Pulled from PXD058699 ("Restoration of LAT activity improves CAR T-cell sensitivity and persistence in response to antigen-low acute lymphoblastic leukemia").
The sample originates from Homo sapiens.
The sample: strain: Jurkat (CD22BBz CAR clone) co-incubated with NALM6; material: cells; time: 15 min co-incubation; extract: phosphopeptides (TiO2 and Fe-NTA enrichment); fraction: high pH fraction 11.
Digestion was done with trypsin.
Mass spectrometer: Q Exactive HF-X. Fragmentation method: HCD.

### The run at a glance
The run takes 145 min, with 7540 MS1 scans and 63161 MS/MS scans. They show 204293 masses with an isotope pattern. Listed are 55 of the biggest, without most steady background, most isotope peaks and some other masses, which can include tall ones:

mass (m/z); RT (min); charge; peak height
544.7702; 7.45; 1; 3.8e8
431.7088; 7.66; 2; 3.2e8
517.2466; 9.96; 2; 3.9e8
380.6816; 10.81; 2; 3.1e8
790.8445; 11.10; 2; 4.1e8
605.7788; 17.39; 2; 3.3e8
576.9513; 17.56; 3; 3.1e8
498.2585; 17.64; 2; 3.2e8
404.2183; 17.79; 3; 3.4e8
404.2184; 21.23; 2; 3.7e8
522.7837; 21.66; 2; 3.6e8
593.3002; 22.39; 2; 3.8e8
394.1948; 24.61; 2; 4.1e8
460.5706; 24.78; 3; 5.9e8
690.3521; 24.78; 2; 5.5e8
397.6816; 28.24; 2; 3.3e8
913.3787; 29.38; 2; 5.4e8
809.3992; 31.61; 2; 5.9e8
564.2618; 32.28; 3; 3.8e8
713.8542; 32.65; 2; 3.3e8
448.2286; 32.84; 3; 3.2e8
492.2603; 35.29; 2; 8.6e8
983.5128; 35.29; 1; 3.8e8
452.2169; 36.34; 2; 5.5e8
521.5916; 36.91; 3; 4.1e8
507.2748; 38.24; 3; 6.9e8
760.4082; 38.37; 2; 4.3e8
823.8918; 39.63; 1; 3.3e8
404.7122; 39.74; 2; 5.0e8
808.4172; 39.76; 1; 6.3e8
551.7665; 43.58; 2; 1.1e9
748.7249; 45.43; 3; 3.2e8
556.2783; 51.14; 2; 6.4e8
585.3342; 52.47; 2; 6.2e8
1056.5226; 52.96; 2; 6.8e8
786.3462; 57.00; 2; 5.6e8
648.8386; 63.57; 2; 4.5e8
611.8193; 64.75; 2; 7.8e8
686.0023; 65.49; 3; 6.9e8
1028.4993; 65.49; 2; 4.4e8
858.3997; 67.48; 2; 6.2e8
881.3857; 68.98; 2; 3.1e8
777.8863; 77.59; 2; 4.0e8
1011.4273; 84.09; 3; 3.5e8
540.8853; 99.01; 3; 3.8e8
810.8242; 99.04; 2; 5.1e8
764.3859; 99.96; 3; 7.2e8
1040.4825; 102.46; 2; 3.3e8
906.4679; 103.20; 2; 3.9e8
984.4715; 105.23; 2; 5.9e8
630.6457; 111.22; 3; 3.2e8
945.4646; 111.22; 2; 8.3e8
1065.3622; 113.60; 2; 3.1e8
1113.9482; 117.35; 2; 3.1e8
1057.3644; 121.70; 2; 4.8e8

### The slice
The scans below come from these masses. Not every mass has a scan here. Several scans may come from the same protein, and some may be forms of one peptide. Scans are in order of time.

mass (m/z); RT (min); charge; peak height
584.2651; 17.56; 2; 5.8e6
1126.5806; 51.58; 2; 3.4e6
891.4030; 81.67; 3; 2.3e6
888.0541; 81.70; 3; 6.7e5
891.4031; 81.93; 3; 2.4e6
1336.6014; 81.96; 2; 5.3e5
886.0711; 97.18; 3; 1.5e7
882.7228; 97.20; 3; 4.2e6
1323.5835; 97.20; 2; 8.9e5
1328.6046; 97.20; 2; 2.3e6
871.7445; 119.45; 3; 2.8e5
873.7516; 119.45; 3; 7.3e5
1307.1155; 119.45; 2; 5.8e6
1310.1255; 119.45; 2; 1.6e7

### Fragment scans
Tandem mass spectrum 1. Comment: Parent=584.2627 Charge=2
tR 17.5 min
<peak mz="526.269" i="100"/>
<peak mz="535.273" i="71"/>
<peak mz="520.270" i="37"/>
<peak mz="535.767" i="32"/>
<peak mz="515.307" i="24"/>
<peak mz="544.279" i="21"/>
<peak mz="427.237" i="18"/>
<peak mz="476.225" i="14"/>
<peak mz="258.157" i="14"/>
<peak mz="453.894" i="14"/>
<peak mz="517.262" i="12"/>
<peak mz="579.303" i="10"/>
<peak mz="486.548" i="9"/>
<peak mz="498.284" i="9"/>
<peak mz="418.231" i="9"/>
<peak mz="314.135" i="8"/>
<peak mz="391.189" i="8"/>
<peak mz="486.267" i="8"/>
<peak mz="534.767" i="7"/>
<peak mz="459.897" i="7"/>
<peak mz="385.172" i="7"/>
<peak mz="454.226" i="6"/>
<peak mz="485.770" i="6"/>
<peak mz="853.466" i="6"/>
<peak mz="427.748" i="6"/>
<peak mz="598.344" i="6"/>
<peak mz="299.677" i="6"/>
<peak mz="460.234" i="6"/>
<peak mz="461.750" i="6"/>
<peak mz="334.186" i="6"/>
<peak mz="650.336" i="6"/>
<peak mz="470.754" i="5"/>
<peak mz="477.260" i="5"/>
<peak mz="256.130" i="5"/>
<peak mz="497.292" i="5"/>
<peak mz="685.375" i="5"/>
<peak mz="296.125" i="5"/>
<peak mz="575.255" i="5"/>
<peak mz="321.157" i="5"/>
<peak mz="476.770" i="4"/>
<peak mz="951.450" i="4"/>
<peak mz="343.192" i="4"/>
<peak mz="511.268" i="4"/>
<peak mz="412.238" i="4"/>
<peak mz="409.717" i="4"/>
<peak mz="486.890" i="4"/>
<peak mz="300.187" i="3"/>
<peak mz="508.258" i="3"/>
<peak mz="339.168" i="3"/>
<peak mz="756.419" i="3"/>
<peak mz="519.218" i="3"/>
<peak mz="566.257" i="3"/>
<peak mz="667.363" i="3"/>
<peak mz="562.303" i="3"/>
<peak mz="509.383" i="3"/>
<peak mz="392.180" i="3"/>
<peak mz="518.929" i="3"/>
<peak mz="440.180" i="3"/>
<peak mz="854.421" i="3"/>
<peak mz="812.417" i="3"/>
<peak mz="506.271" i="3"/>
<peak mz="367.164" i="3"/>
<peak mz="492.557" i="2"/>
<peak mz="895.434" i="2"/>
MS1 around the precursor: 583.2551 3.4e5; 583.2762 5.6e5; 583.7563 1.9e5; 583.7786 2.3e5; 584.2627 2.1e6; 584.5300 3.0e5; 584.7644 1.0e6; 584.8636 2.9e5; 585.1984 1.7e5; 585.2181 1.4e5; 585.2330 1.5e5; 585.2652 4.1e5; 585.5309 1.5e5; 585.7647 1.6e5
Best candidate: (ac)-SSPAST(ph)PSRR [very high, 98%]
Source protein: DNA replication licensing factor MCM4 (MCM4, P33991)
Annotated peaks: 535.27 parent-H3PO4²⁺; 515.31 y4; 427.24 y8-H3PO4²⁺; 476.23 y8²⁺; 498.28 y4-NH3; 314.14 b3; 385.17 b4; 853.47 y8-H3PO4; 598.34 y5-H3PO4; 299.68 y5-H3PO4²⁺; 470.75 y9-H3PO4²⁺; 256.13 internal SPA; 497.29 y4-H2O; 685.38 y6-H3PO4; 296.13 b3-H2O; 575.26 parent-H2O²⁺; 951.45 y8; 343.19 y6-H3PO4²⁺; 756.42 y7-H3PO4; 392.18 y6²⁺; 367.16 b4-H2O; 895.43 b9-H3PO4

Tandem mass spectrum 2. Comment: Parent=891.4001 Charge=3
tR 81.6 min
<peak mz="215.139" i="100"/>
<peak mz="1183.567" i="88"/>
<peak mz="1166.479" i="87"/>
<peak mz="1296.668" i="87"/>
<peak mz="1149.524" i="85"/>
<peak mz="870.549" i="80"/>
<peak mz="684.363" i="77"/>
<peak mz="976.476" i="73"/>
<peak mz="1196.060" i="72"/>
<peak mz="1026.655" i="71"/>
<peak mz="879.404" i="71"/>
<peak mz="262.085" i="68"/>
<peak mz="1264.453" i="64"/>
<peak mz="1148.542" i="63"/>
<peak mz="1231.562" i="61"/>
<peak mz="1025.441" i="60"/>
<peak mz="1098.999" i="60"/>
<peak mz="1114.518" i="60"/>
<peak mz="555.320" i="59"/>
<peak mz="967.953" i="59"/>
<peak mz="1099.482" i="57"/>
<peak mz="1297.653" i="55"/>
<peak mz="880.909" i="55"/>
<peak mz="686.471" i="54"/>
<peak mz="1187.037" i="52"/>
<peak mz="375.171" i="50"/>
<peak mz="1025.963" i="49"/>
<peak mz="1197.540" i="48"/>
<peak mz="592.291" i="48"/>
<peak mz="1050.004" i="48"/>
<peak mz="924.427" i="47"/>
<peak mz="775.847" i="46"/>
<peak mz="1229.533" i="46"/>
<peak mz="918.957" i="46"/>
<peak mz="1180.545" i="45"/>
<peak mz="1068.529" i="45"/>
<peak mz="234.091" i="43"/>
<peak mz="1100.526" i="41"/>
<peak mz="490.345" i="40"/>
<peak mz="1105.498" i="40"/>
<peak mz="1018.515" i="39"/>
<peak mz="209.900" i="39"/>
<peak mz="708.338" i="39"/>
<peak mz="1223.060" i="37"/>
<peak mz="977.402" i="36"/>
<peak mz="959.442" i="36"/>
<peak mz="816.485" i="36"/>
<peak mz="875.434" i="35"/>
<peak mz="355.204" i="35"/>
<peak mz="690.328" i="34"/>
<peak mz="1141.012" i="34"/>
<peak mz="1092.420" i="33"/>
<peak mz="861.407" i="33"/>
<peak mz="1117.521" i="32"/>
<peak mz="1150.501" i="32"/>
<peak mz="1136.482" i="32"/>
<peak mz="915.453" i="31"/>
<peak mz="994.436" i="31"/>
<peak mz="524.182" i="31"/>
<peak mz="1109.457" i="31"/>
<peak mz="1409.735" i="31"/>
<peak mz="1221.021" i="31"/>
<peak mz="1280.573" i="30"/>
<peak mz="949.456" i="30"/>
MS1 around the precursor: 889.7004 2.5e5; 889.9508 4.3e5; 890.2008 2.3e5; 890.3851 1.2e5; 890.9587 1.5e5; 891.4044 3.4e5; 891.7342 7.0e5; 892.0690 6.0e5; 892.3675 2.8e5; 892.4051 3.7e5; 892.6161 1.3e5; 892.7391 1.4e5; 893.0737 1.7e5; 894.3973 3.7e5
Best candidate: TIC(cam)TFDSSGFESM(ox)S(ph)PIK(+4)ETVSSR(+6) [moderate, 80%] / TIC(cam)TFDSSGFES(ph)M(ox)SPIK(+4)ETVSSR(+6) [very low, 15%]
Source protein: Cell division cycle-associated protein 2 (CDCA2, Q69YH5)
Annotated peaks (first sequence): 215.14 b2; 1149.52 y20²⁺; 684.36 y6; 976.48 y18-H3PO4²⁺; 1099.00 y19²⁺; 555.32 y5; 967.95 y17²⁺; 880.91 y15²⁺; 375.17 b3; 1197.54 b22-H3PO4²⁺; 1050.00 y19-H3PO4²⁺; 924.43 y16²⁺; 1229.53 y21²⁺; 918.96 y17-H3PO4²⁺; 1180.55 y21-H3PO4²⁺; 1100.53 y20-H3PO4²⁺; 959.44 y17-NH3²⁺; 816.49 y7; 875.43 y16-H3PO4²⁺; 355.20 y3; 1141.01 y20-NH3²⁺; 1117.52 y20-CH4SO²⁺; 1150.50 b20-H2O²⁺; 524.18 internal C(cam)TFD; 1221.02 y21-NH3²⁺

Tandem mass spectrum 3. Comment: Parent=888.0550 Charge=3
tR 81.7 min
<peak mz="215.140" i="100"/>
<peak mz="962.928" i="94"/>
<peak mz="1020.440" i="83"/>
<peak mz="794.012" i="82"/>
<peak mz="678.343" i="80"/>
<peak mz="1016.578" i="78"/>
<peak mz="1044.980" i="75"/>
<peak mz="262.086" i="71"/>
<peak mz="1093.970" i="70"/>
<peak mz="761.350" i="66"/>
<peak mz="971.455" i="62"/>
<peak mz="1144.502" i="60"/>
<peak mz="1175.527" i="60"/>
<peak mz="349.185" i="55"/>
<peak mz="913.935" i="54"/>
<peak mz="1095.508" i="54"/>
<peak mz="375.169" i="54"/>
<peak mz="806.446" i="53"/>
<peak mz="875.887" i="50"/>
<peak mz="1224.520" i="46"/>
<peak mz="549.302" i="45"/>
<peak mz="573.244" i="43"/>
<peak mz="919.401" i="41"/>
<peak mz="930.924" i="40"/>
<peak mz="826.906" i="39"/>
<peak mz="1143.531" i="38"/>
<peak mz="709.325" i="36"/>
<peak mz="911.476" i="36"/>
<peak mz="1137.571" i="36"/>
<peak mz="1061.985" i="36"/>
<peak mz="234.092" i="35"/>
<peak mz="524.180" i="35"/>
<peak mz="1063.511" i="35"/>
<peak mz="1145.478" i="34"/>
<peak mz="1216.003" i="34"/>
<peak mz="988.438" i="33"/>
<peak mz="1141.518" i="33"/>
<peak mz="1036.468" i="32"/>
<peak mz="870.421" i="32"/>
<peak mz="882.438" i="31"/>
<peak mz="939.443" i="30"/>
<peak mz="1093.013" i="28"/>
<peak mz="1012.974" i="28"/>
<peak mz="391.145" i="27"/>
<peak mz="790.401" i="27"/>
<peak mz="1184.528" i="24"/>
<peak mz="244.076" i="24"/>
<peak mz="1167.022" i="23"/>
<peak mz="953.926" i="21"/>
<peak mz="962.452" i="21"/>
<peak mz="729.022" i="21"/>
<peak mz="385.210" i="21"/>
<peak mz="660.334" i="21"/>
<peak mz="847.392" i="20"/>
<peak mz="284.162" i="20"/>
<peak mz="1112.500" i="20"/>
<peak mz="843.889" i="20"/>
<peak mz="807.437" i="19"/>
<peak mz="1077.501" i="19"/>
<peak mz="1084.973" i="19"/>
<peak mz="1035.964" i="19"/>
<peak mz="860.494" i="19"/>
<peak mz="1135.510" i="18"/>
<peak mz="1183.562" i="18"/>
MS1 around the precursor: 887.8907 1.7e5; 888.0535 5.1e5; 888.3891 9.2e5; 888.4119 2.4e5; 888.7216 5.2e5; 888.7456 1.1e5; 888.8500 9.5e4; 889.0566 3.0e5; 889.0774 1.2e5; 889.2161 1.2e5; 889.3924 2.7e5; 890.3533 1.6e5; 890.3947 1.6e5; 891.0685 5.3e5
Best candidate: TIC(cam)TFDSSGFESM(ox)S(ph)PIKETVSSR [high, 85%] / TIC(cam)TFDSSGFES(ph)M(ox)SPIKETVSSR [very low, 10%]
Source protein: Cell division cycle-associated protein 2 (CDCA2, Q69YH5)
Annotated peaks (first sequence): 215.14 b2; 962.93 y17²⁺; 1020.44 y18²⁺; 678.34 y6; 1016.58 y9; 1044.98 y19-H3PO4²⁺; 262.09 internal C(cam)T; 1093.97 y19²⁺; 971.46 y18-H3PO4²⁺; 1144.50 y20²⁺; 1175.53 y21-H3PO4²⁺; 349.19 y3; 913.94 y17-H3PO4²⁺; 1095.51 y20-H3PO4²⁺; 375.17 b3; 806.45 y7; 875.89 y15²⁺; 1224.52 y21²⁺; 549.30 y5; 919.40 y16²⁺; 930.92 y17-CH4SO²⁺; 826.91 y15-H3PO4²⁺; 709.33 y12²⁺; 234.09 internal C(cam)T-CO; 524.18 internal C(cam)TFD; 1216.00 y21-NH3²⁺; 988.44 y18-CH4SO²⁺; 870.42 y16-H3PO4²⁺; 244.08 internal C(cam)T-H2O; 953.93 y17-H2O²⁺; 660.33 y6-H2O; 847.39 y14²⁺; 1112.50 y20-CH4SO²⁺; 843.89 y15-CH4SO²⁺; 1084.97 y19-H2O²⁺; 1135.51 y20-H2O²⁺; 1183.56 y10

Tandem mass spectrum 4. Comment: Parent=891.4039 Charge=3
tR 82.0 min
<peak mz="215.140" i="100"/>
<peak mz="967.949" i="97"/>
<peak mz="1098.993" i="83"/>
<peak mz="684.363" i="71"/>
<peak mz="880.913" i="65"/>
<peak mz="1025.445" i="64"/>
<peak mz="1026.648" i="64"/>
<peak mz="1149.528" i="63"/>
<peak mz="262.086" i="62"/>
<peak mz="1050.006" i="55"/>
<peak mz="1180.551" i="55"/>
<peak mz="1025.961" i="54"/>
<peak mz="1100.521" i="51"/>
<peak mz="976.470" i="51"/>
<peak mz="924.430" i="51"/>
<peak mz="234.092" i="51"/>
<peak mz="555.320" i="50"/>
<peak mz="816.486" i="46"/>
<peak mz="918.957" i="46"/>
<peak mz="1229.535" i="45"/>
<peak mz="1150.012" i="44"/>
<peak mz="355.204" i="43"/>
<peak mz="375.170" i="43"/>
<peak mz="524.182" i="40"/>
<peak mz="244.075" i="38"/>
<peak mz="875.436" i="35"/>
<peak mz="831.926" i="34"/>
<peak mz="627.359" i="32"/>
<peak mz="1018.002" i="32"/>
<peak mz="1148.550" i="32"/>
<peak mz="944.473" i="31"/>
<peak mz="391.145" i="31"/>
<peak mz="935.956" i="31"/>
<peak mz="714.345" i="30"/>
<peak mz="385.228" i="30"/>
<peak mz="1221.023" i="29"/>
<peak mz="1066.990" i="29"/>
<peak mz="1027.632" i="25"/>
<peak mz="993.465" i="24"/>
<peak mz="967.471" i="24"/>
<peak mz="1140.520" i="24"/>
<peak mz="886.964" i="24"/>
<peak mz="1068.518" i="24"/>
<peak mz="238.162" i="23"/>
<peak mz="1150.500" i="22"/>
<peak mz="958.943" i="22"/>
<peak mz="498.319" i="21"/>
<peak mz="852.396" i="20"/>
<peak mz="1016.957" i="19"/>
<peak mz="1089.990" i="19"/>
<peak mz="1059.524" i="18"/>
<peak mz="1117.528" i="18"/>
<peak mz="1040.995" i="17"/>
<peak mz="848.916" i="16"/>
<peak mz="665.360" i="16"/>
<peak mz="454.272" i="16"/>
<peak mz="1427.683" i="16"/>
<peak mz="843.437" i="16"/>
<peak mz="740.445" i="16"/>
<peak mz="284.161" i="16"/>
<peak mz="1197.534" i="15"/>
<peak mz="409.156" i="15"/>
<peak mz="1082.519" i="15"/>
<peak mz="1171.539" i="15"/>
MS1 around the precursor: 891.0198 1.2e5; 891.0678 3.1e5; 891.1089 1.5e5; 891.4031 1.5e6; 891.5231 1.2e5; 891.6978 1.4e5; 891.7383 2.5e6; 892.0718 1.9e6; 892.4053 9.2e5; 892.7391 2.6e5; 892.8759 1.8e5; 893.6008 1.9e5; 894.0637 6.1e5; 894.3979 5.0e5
Relative to scan 3, this peptide measures about 10.05 Da heavier. The peaks in common include that scan's b2 and b3. Shifted by that mass, divided by the ion's charge: that scan's y7 to 816.49, y12²⁺ to 714.35, y14²⁺ to 852.40, y15²⁺ to 880.91, y16²⁺ to 924.43.
Best candidate: TIC(cam)TFDSSGFESM(ox)S(ph)PIK(+4)ETVSSR(+6) [high, 90%] / TIC(cam)TFDSSGFES(ph)M(ox)SPIK(+4)ETVSSR(+6) [very low, 10%]
Source protein: Cell division cycle-associated protein 2 (CDCA2, Q69YH5)
Annotated peaks (first sequence): 215.14 b2; 967.95 y17²⁺; 1098.99 y19²⁺; 684.36 y6; 880.91 y15²⁺; 1149.53 y20²⁺; 262.09 internal C(cam)T; 1050.01 y19-H3PO4²⁺; 1180.55 y21-H3PO4²⁺; 1100.52 y20-H3PO4²⁺; 976.47 y18-H3PO4²⁺; 924.43 y16²⁺; 234.09 internal C(cam)T-CO; 555.32 y5; 816.49 y7; 918.96 y17-H3PO4²⁺; 1229.54 y21²⁺; 355.20 y3; 375.17 b3; 524.18 internal C(cam)TFD; 244.08 internal C(cam)T-H2O; 875.44 y16-H3PO4²⁺; 831.93 y15-H3PO4²⁺; 391.15 internal C(cam)TF-H2O; 714.35 y12²⁺; 1221.02 y21-NH3²⁺; 1066.99 y19-CH4SO²⁺; 1140.52 y20-H2O²⁺; 1150.50 b20-H2O²⁺; 958.94 y17-H2O²⁺; 852.40 y14²⁺; 1016.96 y18-NH3²⁺; 1089.99 y19-H2O²⁺; 848.92 y15-CH4SO²⁺; 665.36 y12-H3PO4²⁺; 454.27 y4; 1427.68 y12; 1197.53 b22-H3PO4²⁺; 409.16 internal C(cam)TF

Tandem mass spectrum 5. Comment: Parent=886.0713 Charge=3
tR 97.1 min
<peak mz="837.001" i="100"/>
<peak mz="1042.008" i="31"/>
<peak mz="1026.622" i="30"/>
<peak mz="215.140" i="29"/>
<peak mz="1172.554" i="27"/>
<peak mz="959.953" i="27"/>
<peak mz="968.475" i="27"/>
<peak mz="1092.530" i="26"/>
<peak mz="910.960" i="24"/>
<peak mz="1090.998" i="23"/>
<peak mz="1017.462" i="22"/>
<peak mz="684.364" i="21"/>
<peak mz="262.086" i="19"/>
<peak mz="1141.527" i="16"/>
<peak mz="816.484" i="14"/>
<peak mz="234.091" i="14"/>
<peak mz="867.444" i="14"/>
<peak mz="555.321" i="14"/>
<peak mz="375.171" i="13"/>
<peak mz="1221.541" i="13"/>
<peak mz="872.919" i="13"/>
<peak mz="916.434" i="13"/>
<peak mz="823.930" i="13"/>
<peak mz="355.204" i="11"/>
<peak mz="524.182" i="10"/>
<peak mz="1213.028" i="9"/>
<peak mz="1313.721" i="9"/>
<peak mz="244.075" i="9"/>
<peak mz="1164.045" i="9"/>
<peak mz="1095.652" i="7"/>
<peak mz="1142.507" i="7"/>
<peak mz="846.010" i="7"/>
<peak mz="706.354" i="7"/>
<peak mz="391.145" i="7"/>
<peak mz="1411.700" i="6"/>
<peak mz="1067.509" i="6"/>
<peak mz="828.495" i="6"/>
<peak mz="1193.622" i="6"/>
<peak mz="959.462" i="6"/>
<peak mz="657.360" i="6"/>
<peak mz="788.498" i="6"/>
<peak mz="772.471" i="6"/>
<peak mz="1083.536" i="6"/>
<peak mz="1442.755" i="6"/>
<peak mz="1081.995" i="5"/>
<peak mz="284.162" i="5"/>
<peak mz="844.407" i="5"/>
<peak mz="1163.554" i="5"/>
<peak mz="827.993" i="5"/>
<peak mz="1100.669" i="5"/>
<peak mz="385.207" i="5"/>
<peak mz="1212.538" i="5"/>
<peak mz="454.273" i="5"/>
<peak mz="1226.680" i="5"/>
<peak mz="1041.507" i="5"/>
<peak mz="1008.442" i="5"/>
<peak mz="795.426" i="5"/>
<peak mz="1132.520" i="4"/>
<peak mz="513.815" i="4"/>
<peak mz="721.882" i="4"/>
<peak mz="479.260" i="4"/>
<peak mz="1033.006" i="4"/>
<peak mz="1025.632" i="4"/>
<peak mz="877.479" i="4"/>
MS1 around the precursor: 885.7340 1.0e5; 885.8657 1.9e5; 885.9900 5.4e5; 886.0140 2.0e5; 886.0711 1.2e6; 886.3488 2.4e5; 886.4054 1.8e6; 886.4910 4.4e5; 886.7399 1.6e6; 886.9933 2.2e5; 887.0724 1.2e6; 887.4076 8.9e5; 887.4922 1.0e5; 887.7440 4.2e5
Relative to scan 4, the neutral mass is about 16.00 Da lighter. The peaks in common include scan 4's b2, b3, y3, y4, y5, y6 and y7. Moved by the same mass, divided by the ion's charge: scan 4's y12 to 1411.70, y12²⁺ to 706.35, y14²⁺ to 844.41, y15²⁺ to 872.92, y16²⁺ to 916.43.
Best candidate: TIC(cam)TFDSSGFESMS(ph)PIK(+4)ETVSSR(+6) [very high, 99%]
Source protein: Cell division cycle-associated protein 2 (CDCA2, Q69YH5)
Annotated peaks: 1042.01 y19-H3PO4²⁺; 1026.62 y9; 215.14 b2; 1172.55 y21-H3PO4²⁺; 959.95 y17²⁺; 968.48 y18-H3PO4²⁺; 1092.53 y20-H3PO4²⁺; 910.96 y17-H3PO4²⁺; 1091.00 y19²⁺; 1017.46 y18²⁺; 684.36 y6; 262.09 internal C(cam)T; 1141.53 y20²⁺; 816.48 y7; 234.09 internal C(cam)T-CO; 867.44 y16-H3PO4²⁺; 555.32 y5; 375.17 b3; 1221.54 y21²⁺; 872.92 y15²⁺; 916.43 y16²⁺; 823.93 y15-H3PO4²⁺; 355.20 y3; 524.18 internal C(cam)TFD; 1213.03 y21-NH3²⁺; 1313.72 y12-H3PO4; 244.08 internal C(cam)T-H2O; 1095.65 y10-H3PO4; 1142.51 b20-H2O²⁺; 706.35 y12²⁺; 1411.70 y12; 1193.62 y10; 657.36 y12-H3PO4²⁺; 1442.76 y13-H3PO4; 1082.00 y19-H2O²⁺; 844.41 y14²⁺; 1212.54 y21-H2O²⁺; 454.27 y4; 1226.68 y11-H3PO4; 1132.52 y20-H2O²⁺; 513.82 y9²⁺; 721.88 y13-H3PO4²⁺

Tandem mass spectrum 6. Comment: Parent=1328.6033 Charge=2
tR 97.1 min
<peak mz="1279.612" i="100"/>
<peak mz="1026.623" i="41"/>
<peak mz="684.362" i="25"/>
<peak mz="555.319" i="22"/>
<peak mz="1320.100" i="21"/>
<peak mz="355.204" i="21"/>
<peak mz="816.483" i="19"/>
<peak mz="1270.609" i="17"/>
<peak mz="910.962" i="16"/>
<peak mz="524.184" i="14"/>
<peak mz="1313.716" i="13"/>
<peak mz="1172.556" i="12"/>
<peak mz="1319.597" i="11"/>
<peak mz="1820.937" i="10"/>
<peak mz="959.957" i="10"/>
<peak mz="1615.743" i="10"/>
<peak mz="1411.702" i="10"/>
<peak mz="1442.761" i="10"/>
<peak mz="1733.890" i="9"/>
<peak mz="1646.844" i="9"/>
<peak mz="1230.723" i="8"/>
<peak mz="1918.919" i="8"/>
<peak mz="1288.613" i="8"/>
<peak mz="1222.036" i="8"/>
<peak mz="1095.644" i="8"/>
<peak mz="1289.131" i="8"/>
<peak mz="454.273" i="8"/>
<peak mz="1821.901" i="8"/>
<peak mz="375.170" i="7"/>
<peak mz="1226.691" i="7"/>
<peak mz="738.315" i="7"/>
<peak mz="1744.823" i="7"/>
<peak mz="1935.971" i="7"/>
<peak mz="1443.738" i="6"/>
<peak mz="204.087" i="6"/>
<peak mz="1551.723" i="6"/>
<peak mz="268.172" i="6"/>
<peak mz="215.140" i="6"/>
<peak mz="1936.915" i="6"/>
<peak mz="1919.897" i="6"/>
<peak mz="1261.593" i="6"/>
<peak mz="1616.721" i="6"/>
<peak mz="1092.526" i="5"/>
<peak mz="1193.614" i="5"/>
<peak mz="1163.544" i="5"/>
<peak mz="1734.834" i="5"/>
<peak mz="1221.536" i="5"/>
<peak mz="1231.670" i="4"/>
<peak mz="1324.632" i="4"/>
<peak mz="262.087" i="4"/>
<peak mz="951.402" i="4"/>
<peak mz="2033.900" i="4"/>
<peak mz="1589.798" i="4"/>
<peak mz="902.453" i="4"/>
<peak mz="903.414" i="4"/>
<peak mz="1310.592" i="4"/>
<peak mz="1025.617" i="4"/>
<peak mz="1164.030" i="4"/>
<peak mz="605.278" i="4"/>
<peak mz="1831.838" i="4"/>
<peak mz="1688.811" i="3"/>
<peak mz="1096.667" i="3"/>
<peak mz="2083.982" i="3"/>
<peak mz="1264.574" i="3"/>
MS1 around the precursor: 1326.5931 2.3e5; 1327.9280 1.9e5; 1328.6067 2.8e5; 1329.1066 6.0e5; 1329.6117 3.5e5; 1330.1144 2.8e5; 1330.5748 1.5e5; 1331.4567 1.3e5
Same neutral mass as scan 5, in a different charge state and at about the same time. Recurring here: that scan's y5, y6, y7, y9, y10, y12, y17²⁺ and y21²⁺.
Best candidate: TIC(cam)TFDSSGFESMS(ph)PIK(+4)ETVSSR(+6) [very high, 99%]
Source protein: Cell division cycle-associated protein 2 (CDCA2, Q69YH5)
Annotated peaks: 1279.61 parent-H3PO4²⁺; 1026.62 y9; 684.36 y6; 555.32 y5; 1320.10 parent-NH3²⁺; 355.20 y3; 816.48 y7; 910.96 y17-H3PO4²⁺; 524.18 internal C(cam)TFD; 1313.72 y12-H3PO4; 1172.56 y21-H3PO4²⁺; 1319.60 parent-H2O²⁺; 1820.94 y17-H3PO4; 959.96 y17²⁺; 1411.70 y12; 1442.76 y13-H3PO4; 1733.89 y16-H3PO4; 1646.84 y15-H3PO4; 1222.04 y21²⁺ isotope; 1095.64 y10-H3PO4; 454.27 y4; 375.17 b3; 1226.69 y11-H3PO4; 738.32 b6; 1744.82 y15; 268.17 y2; 215.14 b2; 1092.53 y20-H3PO4²⁺; 1193.61 y10; 1221.54 y21²⁺; 262.09 internal C(cam)T; 951.40 b9-H2O; 2033.90 y18; 605.28 b5-H2O; 1831.84 y16

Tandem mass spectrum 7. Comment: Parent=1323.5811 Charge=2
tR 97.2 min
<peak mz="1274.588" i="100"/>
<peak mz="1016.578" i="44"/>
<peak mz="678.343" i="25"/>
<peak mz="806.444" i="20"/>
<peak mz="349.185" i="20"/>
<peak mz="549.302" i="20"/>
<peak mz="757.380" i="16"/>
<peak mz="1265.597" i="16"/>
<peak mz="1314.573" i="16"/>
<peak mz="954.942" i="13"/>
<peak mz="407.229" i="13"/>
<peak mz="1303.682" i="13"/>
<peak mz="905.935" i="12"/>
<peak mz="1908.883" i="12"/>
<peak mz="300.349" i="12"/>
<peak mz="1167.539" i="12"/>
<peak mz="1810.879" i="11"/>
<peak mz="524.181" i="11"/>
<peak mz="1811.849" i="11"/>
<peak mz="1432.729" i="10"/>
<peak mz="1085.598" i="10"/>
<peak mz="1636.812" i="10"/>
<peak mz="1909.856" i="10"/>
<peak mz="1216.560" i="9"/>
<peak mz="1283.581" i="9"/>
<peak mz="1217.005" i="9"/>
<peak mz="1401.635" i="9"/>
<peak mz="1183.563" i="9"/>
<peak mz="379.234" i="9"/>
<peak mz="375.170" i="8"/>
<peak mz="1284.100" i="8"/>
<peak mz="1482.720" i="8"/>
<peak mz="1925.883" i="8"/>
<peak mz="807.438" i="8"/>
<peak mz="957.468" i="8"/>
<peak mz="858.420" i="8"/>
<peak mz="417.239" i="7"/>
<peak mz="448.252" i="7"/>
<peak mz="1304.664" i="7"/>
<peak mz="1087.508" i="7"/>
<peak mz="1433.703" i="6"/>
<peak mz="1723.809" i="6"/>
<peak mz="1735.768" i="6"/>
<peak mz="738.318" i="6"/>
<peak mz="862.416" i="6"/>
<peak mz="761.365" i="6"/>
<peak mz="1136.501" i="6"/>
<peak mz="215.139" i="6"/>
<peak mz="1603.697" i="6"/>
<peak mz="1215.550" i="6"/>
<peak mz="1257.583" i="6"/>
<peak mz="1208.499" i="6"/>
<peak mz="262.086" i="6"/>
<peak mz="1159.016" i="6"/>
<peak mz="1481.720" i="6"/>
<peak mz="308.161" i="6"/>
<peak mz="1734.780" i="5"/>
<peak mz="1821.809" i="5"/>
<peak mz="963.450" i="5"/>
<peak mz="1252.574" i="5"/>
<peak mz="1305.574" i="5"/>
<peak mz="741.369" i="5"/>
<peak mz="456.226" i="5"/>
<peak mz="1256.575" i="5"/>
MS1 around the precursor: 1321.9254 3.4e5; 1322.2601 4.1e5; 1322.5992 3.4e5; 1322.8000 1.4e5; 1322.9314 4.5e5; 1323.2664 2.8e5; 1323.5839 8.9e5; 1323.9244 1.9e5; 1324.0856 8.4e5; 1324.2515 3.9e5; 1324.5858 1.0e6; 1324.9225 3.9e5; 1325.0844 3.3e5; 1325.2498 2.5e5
Relative to scan 3, the neutral mass is about 16.00 Da lighter. Recurring here: that scan's b2, b3, y3, y5, y6, y7, y9 and y10. Shifted by that mass, divided by the ion's charge: that scan's y17²⁺ to 954.94, y20²⁺ to 1136.50.
Best candidate: TIC(cam)TFDSSGFESMS(ph)PIKETVSSR [very high, 99%]
Source protein: Cell division cycle-associated protein 2 (CDCA2, Q69YH5)
Annotated peaks: 1274.59 parent-H3PO4²⁺; 1016.58 y9; 678.34 y6; 806.44 y7; 349.19 y3; 549.30 y5; 1314.57 parent-H2O²⁺; 954.94 y17²⁺; 1303.68 y12-H3PO4; 905.94 y17-H3PO4²⁺; 1167.54 y21-H3PO4²⁺; 1810.88 y17-H3PO4; 524.18 internal C(cam)TFD; 1432.73 y13-H3PO4; 1085.60 y10-H3PO4; 1636.81 y15-H3PO4; 1401.64 y12; 1183.56 y10; 375.17 b3; 1925.88 y18-H3PO4; 448.25 y4; 1087.51 y20-H3PO4²⁺; 1723.81 y16-H3PO4; 738.32 b6; 862.42 y16-H3PO4²⁺; 1136.50 y20²⁺; 215.14 b2; 262.09 internal C(cam)T; 1734.78 y15; 1821.81 y16; 963.45 y18-H3PO4²⁺

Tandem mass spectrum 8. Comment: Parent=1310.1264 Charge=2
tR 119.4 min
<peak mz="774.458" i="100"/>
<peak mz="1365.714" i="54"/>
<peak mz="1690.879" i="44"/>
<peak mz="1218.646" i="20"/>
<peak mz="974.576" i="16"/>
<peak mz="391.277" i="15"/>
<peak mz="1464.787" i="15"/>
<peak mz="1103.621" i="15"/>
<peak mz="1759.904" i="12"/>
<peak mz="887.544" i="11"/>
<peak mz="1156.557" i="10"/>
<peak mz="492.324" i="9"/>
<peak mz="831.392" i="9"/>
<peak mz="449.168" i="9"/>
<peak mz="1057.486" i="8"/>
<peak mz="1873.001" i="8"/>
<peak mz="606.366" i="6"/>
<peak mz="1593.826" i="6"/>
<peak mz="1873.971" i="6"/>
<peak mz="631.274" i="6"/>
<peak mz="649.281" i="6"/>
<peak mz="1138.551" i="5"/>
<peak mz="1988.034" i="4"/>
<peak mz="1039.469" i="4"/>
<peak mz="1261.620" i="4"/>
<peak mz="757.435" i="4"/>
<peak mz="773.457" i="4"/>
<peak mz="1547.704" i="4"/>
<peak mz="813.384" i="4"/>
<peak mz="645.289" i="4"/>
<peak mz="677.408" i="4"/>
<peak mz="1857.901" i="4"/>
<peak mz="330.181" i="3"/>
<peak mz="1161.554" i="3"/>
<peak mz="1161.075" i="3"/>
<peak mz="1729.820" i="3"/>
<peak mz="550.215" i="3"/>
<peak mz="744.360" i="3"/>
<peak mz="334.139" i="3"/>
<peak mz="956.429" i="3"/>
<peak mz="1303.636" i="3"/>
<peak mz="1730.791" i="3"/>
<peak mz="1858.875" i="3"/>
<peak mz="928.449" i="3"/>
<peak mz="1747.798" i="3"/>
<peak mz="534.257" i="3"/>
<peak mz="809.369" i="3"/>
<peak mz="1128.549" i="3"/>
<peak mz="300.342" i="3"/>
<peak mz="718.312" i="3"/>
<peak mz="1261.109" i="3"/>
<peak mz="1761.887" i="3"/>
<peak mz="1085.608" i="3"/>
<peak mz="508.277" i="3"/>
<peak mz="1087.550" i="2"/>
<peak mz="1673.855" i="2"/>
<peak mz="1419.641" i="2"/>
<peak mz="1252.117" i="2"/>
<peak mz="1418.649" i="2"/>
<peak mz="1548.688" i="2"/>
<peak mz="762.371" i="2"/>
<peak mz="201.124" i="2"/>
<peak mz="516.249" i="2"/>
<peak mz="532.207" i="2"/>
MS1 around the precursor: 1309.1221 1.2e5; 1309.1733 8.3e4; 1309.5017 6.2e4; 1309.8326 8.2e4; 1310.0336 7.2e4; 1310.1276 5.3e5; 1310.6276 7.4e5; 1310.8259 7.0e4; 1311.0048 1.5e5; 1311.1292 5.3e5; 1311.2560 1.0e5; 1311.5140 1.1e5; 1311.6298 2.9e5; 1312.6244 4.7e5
Best candidate: VTFGEDLS(ph)PEVFDESLPANTPLR(+6) [very high, 99%]
Source protein: Cell division cycle-associated protein 2 (CDCA2, Q69YH5)
Annotated peaks: 774.46 y7; 1365.71 y12; 1690.88 y15; 1218.65 y11; 974.58 y9; 391.28 y3; 1464.79 y13; 1103.62 y10; 1759.90 y16-H3PO4; 887.54 y8; 1156.56 b11-H3PO4; 492.32 y4; 831.39 b8-H3PO4; 449.17 internal FGED; 1057.49 b10-H3PO4; 1873.00 y17-H3PO4; 606.37 y5; 1593.83 y14; 631.27 b6-H2O; 649.28 b6; 757.44 y7-NH3; 1547.70 b14-H3PO4; 677.41 y6; 330.18 b3-H2O; 1161.08 y21-H3PO4²⁺; 744.36 b7-H2O; 334.14 internal FGE; 928.45 b9-H3PO4; 1747.80 b16-H3PO4; 534.26 b5; 1085.61 y10-H2O; 1087.55 y20-H3PO4²⁺; 1673.86 y15-NH3; 1419.64 b13-H3PO4 isotope; 1418.65 b13-H3PO4; 762.37 b7; 201.12 b2; 516.25 b5-H2O

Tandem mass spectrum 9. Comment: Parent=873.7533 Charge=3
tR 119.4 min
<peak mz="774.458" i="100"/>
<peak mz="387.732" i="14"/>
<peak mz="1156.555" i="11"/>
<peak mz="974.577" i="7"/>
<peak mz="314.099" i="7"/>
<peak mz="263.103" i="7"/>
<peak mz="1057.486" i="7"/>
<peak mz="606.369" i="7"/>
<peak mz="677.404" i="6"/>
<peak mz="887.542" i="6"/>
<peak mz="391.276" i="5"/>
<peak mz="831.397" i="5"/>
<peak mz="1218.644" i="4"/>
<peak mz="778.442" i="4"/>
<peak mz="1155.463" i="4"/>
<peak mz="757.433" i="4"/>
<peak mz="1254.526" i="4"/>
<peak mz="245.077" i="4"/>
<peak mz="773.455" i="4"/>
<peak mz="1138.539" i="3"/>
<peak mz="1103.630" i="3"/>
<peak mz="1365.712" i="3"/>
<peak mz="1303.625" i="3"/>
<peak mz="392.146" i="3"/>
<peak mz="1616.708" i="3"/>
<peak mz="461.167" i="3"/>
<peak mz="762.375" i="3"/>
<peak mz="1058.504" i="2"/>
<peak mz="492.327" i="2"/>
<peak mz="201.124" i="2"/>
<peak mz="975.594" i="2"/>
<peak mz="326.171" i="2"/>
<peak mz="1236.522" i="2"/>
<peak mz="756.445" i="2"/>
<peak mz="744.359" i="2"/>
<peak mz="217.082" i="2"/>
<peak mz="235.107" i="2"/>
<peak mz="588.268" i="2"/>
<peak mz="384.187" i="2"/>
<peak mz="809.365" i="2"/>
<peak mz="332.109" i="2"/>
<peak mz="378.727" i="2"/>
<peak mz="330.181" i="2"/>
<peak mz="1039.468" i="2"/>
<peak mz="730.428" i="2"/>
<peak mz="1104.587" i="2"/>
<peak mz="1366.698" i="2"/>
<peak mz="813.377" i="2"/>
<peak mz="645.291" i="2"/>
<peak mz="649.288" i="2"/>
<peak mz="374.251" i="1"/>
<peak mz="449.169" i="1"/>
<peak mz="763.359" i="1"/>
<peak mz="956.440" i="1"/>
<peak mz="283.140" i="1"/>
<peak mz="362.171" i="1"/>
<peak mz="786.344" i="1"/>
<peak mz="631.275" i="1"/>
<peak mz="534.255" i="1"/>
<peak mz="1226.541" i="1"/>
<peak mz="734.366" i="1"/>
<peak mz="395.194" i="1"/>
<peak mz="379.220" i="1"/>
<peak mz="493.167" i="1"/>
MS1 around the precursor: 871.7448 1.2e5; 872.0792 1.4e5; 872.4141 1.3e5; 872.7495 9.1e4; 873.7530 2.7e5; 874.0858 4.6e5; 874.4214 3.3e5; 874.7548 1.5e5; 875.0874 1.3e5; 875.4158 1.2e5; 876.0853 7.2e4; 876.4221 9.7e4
Same neutral mass as scan 8, in a different charge state and at about the same time. Shared peaks include scan 8's y4, y5, y6, y7, y8, y9, y11 and y12.
Best candidate: VTFGEDLS(ph)PEVFDESLPANTPLR(+6) [very high, 99%]
Source protein: Cell division cycle-associated protein 2 (CDCA2, Q69YH5)
Annotated peaks: 774.46 y7; 387.73 y7²⁺; 1156.56 b11-H3PO4; 974.58 y9; 314.10 internal DES-H2O; 263.10 internal FD; 1057.49 b10-H3PO4; 606.37 y5; 677.40 y6; 887.54 y8; 391.28 y3; 831.40 b8-H3PO4; 1218.64 y11; 1155.46 b10; 757.43 y7-NH3; 1254.53 b11; 245.08 internal ED; 1365.71 y12; 1303.63 b12-H3PO4; 392.15 internal FDE; 762.38 b7; 492.33 y4; 201.12 b2; 326.17 internal PEV; 1236.52 b11-H2O; 756.45 y7-H2O; 744.36 b7-H2O; 217.08 internal ES; 235.11 internal FD-CO; 588.27 internal PEVFD; 384.19 internal PANT; 332.11 internal DES; 378.73 y7-H2O²⁺; 330.18 b3-H2O; 649.29 b6; 374.25 y3-NH3; 449.17 internal FGED; 283.14 internal PAN; 362.17 internal VFD; 631.28 b6-H2O; 534.26 b5; 1226.54 a11; 379.22 y7-NH3²⁺; 493.17 internal DLS(ph)P

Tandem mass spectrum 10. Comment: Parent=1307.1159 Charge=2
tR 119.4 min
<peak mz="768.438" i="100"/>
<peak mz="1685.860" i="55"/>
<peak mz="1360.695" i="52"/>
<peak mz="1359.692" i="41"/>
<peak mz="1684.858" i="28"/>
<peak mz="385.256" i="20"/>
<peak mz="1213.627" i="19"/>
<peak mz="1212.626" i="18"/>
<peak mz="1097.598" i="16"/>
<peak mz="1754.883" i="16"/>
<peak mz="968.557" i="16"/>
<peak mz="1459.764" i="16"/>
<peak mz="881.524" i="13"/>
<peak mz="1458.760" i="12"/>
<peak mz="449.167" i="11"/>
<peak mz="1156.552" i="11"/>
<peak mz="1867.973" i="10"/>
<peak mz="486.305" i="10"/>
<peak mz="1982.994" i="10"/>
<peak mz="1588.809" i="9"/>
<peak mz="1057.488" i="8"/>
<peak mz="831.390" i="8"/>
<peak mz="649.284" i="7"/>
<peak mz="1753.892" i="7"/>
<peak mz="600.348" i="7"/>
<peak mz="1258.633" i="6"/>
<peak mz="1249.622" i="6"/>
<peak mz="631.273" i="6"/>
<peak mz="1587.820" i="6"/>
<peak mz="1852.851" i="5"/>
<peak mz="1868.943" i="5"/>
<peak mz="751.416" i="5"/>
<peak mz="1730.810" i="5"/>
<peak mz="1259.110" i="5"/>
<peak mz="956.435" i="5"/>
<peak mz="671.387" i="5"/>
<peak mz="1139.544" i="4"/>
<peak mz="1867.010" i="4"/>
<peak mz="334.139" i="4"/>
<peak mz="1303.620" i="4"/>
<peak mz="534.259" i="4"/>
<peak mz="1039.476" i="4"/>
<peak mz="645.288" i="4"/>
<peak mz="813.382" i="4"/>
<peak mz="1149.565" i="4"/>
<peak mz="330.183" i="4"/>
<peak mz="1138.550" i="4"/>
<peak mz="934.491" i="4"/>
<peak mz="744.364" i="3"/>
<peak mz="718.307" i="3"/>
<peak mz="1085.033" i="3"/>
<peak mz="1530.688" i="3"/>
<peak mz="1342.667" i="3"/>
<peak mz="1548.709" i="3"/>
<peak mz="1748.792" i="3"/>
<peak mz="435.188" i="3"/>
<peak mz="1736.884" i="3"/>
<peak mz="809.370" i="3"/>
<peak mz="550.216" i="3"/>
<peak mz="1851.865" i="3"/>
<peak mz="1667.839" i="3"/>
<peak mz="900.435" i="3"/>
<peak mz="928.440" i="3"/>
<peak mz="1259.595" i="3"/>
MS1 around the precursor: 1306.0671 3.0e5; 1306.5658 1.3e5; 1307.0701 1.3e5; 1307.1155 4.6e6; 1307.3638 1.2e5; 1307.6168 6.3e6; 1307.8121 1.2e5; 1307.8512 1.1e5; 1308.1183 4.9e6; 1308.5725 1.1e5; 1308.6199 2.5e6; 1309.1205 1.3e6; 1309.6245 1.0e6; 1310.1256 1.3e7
Relative to scan 9, this peptide measures about 6.02 Da lighter. Recurring here: that scan's b5 and b6. Moved by the same mass: that scan's y3 to 385.26, y4 to 486.31, y5 to 600.35, y6 to 671.39, y7 to 768.44.
Best candidate: VTFGEDLS(ph)PEVFDESLPANTPLR [very high, 99%]
Source protein: Cell division cycle-associated protein 2 (CDCA2, Q69YH5)
Annotated peaks: 768.44 y7; 1685.86 y15 isotope; 1360.70 y12 isotope; 1359.69 y12; 1684.86 y15; 385.26 y3; 1213.63 y11 isotope; 1212.63 y11; 1097.60 y10; 968.56 y9; 1459.76 y13 isotope; 881.52 y8; 1458.76 y13; 449.17 internal FGED; 1156.55 b11-H3PO4; 486.31 y4; 1057.49 b10-H3PO4; 831.39 b8-H3PO4; 649.28 b6; 1753.89 y16-H3PO4; 600.35 y5; 631.27 b6-H2O; 1587.82 y14; 751.42 y7-NH3; 671.39 y6; 334.14 internal FGE; 1303.62 b12-H3PO4; 534.26 b5; 330.18 b3-H2O; 744.36 b7-H2O; 1342.67 y12-NH3; 435.19 internal TFGE; 1851.87 y16; 1667.84 y15-NH3; 928.44 b9-H3PO4

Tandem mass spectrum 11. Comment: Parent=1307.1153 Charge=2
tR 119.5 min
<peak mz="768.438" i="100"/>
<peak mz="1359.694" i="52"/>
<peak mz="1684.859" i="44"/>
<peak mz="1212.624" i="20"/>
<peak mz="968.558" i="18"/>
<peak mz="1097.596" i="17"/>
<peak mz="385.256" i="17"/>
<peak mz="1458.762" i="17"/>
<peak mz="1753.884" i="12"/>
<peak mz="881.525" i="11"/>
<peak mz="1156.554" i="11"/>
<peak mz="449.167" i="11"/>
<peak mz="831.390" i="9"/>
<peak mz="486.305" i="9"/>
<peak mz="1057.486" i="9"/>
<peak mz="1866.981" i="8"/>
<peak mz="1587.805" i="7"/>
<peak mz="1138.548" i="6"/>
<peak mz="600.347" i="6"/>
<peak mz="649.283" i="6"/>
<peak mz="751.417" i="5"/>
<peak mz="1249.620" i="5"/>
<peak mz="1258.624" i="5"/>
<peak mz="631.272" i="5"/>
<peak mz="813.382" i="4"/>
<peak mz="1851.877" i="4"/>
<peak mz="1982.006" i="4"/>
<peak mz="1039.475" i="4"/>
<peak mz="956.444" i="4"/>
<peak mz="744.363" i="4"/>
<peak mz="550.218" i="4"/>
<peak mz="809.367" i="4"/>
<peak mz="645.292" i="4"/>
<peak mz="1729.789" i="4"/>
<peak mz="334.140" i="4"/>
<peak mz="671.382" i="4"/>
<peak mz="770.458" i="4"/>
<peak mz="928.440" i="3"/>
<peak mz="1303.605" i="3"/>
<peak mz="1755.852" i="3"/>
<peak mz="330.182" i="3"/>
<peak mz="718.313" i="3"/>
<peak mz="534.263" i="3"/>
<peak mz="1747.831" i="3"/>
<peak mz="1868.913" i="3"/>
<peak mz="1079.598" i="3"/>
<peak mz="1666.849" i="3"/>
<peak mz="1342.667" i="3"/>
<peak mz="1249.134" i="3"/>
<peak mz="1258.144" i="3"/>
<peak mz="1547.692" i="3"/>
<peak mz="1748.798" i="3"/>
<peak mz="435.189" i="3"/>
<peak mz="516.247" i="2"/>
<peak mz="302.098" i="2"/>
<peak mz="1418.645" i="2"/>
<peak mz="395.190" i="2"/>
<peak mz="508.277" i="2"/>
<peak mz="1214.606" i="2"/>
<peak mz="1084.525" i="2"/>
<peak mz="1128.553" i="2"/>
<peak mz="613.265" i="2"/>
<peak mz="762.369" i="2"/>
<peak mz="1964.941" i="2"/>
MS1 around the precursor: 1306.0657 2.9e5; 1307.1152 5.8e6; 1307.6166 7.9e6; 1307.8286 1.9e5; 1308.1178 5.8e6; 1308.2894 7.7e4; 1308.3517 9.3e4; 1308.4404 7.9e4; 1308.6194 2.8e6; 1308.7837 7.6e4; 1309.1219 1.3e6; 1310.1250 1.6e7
The same precursor as scan 10 and at about the same time. Shared peaks include scan 10's y8, y9, y10, y11, y12, y13, y14 and y15.
Best candidate: VTFGEDLS(ph)PEVFDESLPANTPLR [very high, 99%]
Source protein: Cell division cycle-associated protein 2 (CDCA2, Q69YH5)
Annotated peaks: 768.44 y7; 1359.69 y12; 1684.86 y15; 1212.62 y11; 968.56 y9; 1097.60 y10; 385.26 y3; 1458.76 y13; 1753.88 y16-H3PO4; 881.53 y8; 1156.55 b11-H3PO4; 449.17 internal FGED; 831.39 b8-H3PO4; 486.31 y4; 1057.49 b10-H3PO4; 1587.81 y14; 600.35 y5; 649.28 b6; 751.42 y7-NH3; 631.27 b6-H2O; 1982.01 y18-H3PO4; 744.36 b7-H2O; 334.14 internal FGE; 671.38 y6; 928.44 b9-H3PO4; 330.18 b3-H2O; 1666.85 y15-H2O; 1342.67 y12-NH3; 1547.69 b14-H3PO4; 435.19 internal TFGE; 516.25 b5-H2O; 302.10 internal GED; 1418.65 b13-H3PO4; 1084.53 y20-H3PO4²⁺; 762.37 b7; 1964.94 y17

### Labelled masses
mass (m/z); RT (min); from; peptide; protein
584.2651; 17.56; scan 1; (ac)-SSPAST(ph)PSRR; MCM4
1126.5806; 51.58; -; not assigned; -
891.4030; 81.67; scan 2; TIC(cam)TFDSSGFESM(ox)S(ph)PIK(+4)ETVSSR(+6) (site uncertain); CDCA2
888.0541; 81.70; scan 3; TIC(cam)TFDSSGFESM(ox)S(ph)PIKETVSSR (site uncertain); CDCA2
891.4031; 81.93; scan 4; TIC(cam)TFDSSGFESM(ox)S(ph)PIK(+4)ETVSSR(+6) (site uncertain); CDCA2
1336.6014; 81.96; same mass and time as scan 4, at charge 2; TIC(cam)TFDSSGFESM(ox)S(ph)PIK(+4)ETVSSR(+6) (site uncertain); CDCA2
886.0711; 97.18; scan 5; TIC(cam)TFDSSGFESMS(ph)PIK(+4)ETVSSR(+6); CDCA2
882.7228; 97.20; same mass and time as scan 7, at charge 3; TIC(cam)TFDSSGFESMS(ph)PIKETVSSR; CDCA2
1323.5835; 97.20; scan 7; TIC(cam)TFDSSGFESMS(ph)PIKETVSSR; CDCA2
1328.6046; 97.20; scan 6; TIC(cam)TFDSSGFESMS(ph)PIK(+4)ETVSSR(+6); CDCA2
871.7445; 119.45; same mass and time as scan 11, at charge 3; VTFGEDLS(ph)PEVFDESLPANTPLR; CDCA2
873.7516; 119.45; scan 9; VTFGEDLS(ph)PEVFDESLPANTPLR(+6); CDCA2
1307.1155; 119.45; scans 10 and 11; VTFGEDLS(ph)PEVFDESLPANTPLR; CDCA2
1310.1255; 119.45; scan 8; VTFGEDLS(ph)PEVFDESLPANTPLR(+6); CDCA2

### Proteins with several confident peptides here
- Scans 2, 3, 4, 5, 6, 7, 8, 9, 10 and 11: 2 peptides of Cell division cycle-associated protein 2 (CDCA2, Q69YH5). These scans cover residues 393-415 and 923-945 of its 1023 residues.